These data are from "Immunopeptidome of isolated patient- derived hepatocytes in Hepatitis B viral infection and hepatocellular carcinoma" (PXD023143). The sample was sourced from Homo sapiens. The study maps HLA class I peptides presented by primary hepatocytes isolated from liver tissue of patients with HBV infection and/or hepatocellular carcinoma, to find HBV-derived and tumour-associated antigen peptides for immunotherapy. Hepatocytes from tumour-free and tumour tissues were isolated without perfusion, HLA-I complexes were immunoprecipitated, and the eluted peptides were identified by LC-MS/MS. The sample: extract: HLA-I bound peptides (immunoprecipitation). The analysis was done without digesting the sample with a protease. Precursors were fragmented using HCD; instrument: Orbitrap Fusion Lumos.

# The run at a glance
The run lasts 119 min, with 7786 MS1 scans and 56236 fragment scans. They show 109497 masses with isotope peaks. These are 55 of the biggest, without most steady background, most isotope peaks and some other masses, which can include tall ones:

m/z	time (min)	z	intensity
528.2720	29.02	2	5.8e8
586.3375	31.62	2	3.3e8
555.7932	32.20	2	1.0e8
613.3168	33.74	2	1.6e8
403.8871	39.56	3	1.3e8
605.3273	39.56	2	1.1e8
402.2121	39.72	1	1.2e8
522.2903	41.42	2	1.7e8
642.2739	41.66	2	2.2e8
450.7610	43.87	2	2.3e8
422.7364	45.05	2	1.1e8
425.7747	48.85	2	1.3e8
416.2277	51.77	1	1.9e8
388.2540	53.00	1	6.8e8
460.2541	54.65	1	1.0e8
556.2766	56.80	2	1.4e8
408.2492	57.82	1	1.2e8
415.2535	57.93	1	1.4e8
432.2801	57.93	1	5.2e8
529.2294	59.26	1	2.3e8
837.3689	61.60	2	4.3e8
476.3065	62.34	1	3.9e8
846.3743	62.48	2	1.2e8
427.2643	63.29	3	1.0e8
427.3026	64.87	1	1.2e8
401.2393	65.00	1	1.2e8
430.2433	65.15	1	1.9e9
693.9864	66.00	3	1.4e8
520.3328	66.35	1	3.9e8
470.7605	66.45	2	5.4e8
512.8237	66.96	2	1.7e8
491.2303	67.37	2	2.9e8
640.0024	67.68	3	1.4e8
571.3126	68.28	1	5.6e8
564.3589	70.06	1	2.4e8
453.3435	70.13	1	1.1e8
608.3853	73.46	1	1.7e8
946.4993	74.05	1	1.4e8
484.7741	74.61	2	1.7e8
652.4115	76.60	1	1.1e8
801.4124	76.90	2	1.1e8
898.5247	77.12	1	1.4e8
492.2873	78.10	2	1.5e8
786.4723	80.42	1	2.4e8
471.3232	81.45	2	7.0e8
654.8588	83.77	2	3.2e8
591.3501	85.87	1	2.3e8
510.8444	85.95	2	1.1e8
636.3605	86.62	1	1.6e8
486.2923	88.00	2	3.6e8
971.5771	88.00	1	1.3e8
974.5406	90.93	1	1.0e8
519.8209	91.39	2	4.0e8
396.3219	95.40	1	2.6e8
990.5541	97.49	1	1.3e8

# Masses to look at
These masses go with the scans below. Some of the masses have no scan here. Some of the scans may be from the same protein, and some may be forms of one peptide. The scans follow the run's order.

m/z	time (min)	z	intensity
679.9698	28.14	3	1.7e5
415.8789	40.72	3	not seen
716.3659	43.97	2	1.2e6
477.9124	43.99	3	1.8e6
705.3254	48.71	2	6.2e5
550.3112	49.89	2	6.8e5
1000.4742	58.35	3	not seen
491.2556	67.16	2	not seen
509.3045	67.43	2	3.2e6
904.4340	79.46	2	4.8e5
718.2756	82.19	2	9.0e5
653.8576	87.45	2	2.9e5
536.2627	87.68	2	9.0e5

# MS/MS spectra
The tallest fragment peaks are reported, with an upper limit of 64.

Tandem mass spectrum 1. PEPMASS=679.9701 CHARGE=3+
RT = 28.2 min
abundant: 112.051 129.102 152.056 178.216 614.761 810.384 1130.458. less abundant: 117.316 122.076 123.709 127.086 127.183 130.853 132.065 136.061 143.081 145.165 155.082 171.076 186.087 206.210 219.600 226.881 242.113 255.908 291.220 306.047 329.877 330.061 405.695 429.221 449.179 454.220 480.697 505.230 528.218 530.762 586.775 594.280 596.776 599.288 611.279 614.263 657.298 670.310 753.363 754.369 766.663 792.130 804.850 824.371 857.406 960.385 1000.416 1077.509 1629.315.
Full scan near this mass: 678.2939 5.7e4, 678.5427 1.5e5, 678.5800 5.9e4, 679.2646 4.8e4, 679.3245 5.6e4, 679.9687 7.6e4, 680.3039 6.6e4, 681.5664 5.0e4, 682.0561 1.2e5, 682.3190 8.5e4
Peak assignments: none made
Candidate sequences: no reliable match

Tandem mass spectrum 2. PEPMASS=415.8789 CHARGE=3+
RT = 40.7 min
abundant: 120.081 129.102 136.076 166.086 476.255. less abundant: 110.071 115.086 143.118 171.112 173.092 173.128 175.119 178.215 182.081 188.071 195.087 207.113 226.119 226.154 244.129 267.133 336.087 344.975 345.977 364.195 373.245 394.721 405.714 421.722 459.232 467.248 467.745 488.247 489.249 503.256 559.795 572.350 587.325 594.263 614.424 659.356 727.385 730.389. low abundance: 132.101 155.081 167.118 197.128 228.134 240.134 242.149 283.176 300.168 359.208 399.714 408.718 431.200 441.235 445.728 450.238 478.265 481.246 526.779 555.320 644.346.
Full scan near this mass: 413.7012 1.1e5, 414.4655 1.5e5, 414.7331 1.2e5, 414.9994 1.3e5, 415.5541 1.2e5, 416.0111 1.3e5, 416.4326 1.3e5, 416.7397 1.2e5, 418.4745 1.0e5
Peak assignments:
166.086: y1 +F
267.133: y2 +T
459.232: b4
587.325: b5 +K
644.346: b6 +G
408.718: b8++ +TA
727.385: b7-H2O
364.195: b7-H2O++
399.714: b8-H2O++
481.246: b9-H2O++
300.168: int(NKG)
120.081: immonium F
136.076: immonium Y
Candidate sequences:
- RSTNKGTAYTF [99%]

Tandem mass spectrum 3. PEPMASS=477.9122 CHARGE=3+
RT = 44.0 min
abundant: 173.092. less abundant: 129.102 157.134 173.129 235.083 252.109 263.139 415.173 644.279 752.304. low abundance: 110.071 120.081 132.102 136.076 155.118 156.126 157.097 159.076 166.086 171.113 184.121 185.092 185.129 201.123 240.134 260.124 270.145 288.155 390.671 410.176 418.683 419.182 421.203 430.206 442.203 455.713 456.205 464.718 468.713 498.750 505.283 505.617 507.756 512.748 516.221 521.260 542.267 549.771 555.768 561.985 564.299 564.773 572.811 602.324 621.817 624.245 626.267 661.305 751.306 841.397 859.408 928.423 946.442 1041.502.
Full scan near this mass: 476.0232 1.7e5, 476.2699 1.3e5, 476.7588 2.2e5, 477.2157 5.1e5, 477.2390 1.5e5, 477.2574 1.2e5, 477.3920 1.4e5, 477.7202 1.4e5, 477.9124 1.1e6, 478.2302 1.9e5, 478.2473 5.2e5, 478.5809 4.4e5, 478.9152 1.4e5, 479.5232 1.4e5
Peak assignments:
173.092: y2 +PG
260.124: y3 +S
252.109: b2 +NH
415.173: b3 +Y
516.221: b4 +T
644.279: b5 +Q
859.408: b7 +KS
430.206: b7++
235.083: b2-NH3
626.267: b5-H2O
841.397: b7-H2O
421.203: b7-H2O++
521.260: b9-H2O++
157.097: int(SP-CO)
173.129: int(SL-CO)
185.092: int(SP)
201.123: int(SL)
270.145: int(SLS-H2O)
288.155: int(SLS)
110.071: immonium H
136.076: immonium Y
Candidate sequences:
- NHYTQKSLSLSPG [99%]

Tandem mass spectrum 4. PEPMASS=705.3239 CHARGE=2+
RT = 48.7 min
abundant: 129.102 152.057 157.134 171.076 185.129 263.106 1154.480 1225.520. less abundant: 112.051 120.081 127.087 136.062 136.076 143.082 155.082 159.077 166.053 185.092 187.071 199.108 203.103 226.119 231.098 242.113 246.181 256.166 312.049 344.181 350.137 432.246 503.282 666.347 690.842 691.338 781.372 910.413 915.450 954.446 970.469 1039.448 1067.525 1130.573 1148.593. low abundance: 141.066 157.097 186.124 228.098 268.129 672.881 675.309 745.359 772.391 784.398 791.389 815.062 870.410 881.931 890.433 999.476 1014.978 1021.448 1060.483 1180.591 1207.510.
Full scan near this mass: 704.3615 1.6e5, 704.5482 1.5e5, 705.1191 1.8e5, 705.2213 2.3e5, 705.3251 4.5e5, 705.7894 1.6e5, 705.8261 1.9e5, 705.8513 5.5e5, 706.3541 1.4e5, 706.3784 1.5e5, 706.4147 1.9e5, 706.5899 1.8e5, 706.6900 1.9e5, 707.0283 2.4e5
Peak assignments:
246.181: y2 +VK
432.246: y4 +GE
503.282: y5 +A
666.347: y6 +Y
781.372: y7 +D
910.413: y8 +E
1039.448: y9 +E
1154.480: y10 +D
1225.520: y11 +A
185.129: b2 +AI
256.166: b3 +A
129.102: y1-H2O
1021.448: y9-H2O
1207.510: y11-H2O
157.134: a2
350.137: int(DYA)
136.076: immonium Y
Candidate sequences:
- AIADEEDYAGEVK [99%]

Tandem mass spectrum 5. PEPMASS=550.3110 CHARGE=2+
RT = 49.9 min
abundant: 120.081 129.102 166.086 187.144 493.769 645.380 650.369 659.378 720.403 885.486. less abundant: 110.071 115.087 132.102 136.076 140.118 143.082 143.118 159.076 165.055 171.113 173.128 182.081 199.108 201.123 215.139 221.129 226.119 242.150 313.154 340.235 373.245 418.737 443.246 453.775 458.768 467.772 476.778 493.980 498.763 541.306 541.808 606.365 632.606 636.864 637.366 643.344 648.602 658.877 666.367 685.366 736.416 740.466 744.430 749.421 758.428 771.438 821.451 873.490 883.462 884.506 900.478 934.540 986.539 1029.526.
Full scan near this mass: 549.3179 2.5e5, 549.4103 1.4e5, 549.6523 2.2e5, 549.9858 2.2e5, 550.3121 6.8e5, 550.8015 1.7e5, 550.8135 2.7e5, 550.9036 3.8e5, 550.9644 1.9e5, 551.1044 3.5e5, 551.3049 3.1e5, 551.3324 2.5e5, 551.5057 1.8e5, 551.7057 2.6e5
Peak assignments:
166.086: y1 +F
313.154: y2 +F
643.344: y5 +KTT
771.438: y6 +K
885.486: y7 +N
443.246: y7++
986.539: y8 +T
493.769: y8++
215.139: b2 +LT
934.540: b8
467.772: b8++
458.768: b8-H2O++
187.144: a2
541.306: parent-H2O++
120.081: immonium F
541.808: parent-H2O++ 13C
Candidate sequences:
- LTNKKTTFF [99%]

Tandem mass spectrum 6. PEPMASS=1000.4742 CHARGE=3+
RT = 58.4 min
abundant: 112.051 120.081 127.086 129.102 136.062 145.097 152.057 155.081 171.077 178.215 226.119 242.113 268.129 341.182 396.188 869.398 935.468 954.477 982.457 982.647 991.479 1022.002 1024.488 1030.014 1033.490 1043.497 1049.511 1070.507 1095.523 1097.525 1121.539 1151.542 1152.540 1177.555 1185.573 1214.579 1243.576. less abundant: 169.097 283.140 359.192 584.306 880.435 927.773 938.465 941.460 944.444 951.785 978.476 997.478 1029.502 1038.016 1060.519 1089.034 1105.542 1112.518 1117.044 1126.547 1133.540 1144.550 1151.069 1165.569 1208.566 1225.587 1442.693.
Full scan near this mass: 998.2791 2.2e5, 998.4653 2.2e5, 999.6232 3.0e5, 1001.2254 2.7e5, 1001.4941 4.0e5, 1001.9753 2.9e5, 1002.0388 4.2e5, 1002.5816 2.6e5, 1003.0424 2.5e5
Peak assignments: none made
Candidate sequences: none found

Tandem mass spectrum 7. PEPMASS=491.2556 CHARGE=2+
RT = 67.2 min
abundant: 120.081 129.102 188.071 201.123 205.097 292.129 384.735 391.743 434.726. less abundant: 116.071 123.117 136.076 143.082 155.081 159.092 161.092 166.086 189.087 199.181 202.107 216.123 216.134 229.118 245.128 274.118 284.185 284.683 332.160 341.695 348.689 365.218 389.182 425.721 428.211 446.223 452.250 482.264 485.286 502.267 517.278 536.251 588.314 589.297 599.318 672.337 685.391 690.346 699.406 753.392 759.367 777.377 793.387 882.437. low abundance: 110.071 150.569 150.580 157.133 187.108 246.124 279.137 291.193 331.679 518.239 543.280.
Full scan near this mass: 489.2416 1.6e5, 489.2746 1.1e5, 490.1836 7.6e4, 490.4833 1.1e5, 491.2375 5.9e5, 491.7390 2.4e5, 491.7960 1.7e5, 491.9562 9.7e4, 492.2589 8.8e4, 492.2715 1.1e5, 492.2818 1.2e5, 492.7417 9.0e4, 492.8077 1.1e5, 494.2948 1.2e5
Peak assignments:
166.086: y1 +F
365.218: y3 +KA
452.250: y4 +S
599.318: y5 +F
348.689: y6++ +P
753.392: y7 +G
882.437: y8 +E
229.118: b2 +VE
201.123: a2
120.081: immonium F
Candidate sequences:
- VEGPFSKAF [99%]
Probable co-eluting peptide: STKEPFSW (2+), giving b2 189.087, y1 205.097, y2 292.129, b4 446.223, y4 536.251, b5 543.280, b6 690.346, b7 777.377, y6 793.387

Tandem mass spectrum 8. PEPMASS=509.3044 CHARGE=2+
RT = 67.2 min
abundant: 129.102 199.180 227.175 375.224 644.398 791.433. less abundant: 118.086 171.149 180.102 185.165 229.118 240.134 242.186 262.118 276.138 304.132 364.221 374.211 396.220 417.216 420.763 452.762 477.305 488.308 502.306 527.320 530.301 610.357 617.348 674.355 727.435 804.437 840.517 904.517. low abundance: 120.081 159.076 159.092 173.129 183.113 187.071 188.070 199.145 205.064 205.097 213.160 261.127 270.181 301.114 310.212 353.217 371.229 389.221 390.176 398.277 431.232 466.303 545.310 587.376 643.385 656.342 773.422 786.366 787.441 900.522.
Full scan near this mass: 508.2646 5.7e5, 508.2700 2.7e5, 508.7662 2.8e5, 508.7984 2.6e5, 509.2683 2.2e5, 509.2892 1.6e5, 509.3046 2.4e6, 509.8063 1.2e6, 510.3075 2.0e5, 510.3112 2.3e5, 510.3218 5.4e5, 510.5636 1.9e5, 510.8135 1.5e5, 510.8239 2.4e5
Peak assignments:
118.086: y1 +V
375.224: y3 +KE
488.308: y4 +L
587.376: y5 +V
644.398: y6 +G
791.433: y7 +M[Oxidation]
396.220: y7++
904.517: y8 +L
452.762: y8++
227.175: b2 +IL
374.211: b3 +M[Oxidation]
431.232: b4 +G
530.301: b5 +V
643.385: b6 +L
900.522: b8 +KE
229.118: y2-H2O
727.435: y7-CH4SO
773.422: y7-H2O
364.221: y7-CH4SO++
840.517: y8-CH4SO
420.763: y8-CH4SO++
310.212: b3-CH4SO
466.303: b5-CH4SO
199.180: a2
502.306: a5
477.305: parent-CH4SO++
185.165: int(VL-CO)
205.064: int(M[Oxidation]G)
213.160: int(VL)
242.186: int(LK)
261.127: int(LM[Oxidation])
270.181: int(GVL)
304.132: int(M[Oxidation]GV)
353.217: int(LKE-H2O)
371.229: int(LKE)
398.277: int(GVLK)
417.216: int(LM[Oxidation]GV)
Candidate sequences:
- ILM[Oxidation]GVLKEV [99%]

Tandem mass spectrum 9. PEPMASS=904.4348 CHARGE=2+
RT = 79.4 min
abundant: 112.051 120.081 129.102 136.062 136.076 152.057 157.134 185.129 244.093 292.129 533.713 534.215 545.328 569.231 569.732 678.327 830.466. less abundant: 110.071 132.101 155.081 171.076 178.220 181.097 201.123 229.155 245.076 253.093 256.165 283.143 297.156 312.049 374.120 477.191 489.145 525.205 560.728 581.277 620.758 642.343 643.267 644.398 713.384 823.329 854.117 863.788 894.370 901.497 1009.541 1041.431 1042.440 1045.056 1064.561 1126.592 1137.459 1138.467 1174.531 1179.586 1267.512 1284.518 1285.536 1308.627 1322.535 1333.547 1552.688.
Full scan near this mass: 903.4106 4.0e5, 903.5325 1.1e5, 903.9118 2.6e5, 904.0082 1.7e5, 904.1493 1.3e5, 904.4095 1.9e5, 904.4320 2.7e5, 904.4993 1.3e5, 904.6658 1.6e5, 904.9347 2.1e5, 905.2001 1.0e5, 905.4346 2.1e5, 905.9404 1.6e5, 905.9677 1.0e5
Relative to scan 4, the neutral mass is about 398.22 Da heavier. Shared peaks include that scan's b2 and b3. Shifted by that mass: that scan's y2 to 644.398 (y6 here), y4 to 830.466 (y8 here), y5 to 901.497 (y9 here), y6 to 1064.561 (y10 here), y7 to 1179.586 (y11 here).
Peak assignments:
132.101: y1 +L
545.328: y5
644.398: y6 +V
830.466: y8 +GE
901.497: y9 +A
1064.561: y10 +Y
1179.586: y11 +D
1308.627: y12 +E
1552.688: y14 +DE
185.129: b2 +AI
256.165: b3 +A
157.134: a2
292.129: int(YAG)
374.120: int(DEE)
489.145: int(DEED)
136.076: immonium Y
Candidate sequences:
- AIADEEDYAGEVKDLGL [99%]

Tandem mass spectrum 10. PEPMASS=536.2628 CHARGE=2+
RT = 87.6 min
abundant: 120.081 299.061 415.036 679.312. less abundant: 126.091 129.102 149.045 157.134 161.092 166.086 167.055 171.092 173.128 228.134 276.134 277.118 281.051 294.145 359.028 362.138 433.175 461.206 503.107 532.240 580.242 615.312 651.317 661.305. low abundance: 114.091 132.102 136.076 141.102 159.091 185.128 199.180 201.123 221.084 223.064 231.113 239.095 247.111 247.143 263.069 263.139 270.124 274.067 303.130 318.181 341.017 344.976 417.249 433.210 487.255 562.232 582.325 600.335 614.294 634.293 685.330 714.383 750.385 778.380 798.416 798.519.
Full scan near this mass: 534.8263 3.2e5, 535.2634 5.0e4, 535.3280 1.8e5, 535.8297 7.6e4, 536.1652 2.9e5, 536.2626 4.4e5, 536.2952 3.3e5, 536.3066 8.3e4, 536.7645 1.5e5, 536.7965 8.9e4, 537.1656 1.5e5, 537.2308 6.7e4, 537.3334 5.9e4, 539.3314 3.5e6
Peak assignments:
166.086: y1 +F
294.145: y2 +Q
247.111: b2 +VM[Oxidation]
362.138: b3 +D
461.206: b4 +V
532.240: b5 +A
679.312: b6 +F
778.380: b7 +V
276.134: y2-H2O
277.118: y2-NH3
615.312: b6-CH4SO
661.305: b6-H2O
714.383: b7-CH4SO
433.210: a4
651.317: a6
750.385: a7
318.181: int(VAF)
417.249: int(VAFV)
433.175: int(M[Oxidation]DVA)
120.081: immonium F
Candidate sequences:
- VM[Oxidation]DVAFVQF [99%]

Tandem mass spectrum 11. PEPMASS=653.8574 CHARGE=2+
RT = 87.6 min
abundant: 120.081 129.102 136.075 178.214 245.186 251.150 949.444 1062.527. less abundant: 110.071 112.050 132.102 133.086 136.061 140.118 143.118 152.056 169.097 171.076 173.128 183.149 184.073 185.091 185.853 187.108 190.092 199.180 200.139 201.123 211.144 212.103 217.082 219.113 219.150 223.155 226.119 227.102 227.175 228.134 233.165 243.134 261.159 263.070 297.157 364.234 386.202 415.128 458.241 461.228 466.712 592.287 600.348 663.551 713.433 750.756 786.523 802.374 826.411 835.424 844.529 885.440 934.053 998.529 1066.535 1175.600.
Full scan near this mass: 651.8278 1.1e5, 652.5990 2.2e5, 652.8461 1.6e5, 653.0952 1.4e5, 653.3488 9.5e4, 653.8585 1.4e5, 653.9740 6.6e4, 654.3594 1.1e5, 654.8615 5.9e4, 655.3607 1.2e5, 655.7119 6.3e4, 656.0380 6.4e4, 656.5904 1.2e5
Peak assignments:
132.102: y1 +L
245.186: y2 +L
844.529: y7
201.123: b2 +SL
802.374: b7
949.444: b8 +F
1062.527: b9 +L
1175.600: b10 +L
227.175: y2-H2O
885.440: b8-CH4SO
466.712: b8-NH3++
998.529: b9-CH4SO
173.128: a2
600.348: int(PNKFL)
713.433: int(PNKFLL)
120.081: immonium F
Candidate sequences:
- SLM[Oxidation]DPNKFLLL [99%]

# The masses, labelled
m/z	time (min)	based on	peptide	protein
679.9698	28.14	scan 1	unknown	-
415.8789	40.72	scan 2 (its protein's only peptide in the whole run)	RSTNKGTAYTF	DDX17 (rests on one peptide)
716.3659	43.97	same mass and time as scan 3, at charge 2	NHYTQKSLSLSPG	Immunoglobulin gamma-1 heavy chain (P0DOX5)
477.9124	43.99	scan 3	NHYTQKSLSLSPG	Immunoglobulin gamma-1 heavy chain (P0DOX5)
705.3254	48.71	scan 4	AIADEEDYAGEVK	PDIA4
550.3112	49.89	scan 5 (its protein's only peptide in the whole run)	LTNKKTTFF	GSTO1 (rests on one peptide)
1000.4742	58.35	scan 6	unknown	-
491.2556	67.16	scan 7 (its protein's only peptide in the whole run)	VEGPFSKAF	HPS3 (rests on one peptide)
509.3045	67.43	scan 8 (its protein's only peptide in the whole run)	ILM[Oxidation]GVLKEV	DHX15 (rests on one peptide)
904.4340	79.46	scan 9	AIADEEDYAGEVKDLGL	PDIA4
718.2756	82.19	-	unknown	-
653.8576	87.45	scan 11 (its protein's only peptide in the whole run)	SLM[Oxidation]DPNKFLLL	UBR1 (rests on one peptide)
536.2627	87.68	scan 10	VM[Oxidation]DVAFVQF	NOMO2 (or a close relative)

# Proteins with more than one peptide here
- Scans 4 and 9: 2 peptides of Protein disulfide-isomerase A4 (PDIA4, P13667). These scans cover residues 451-467 of its 645 residues.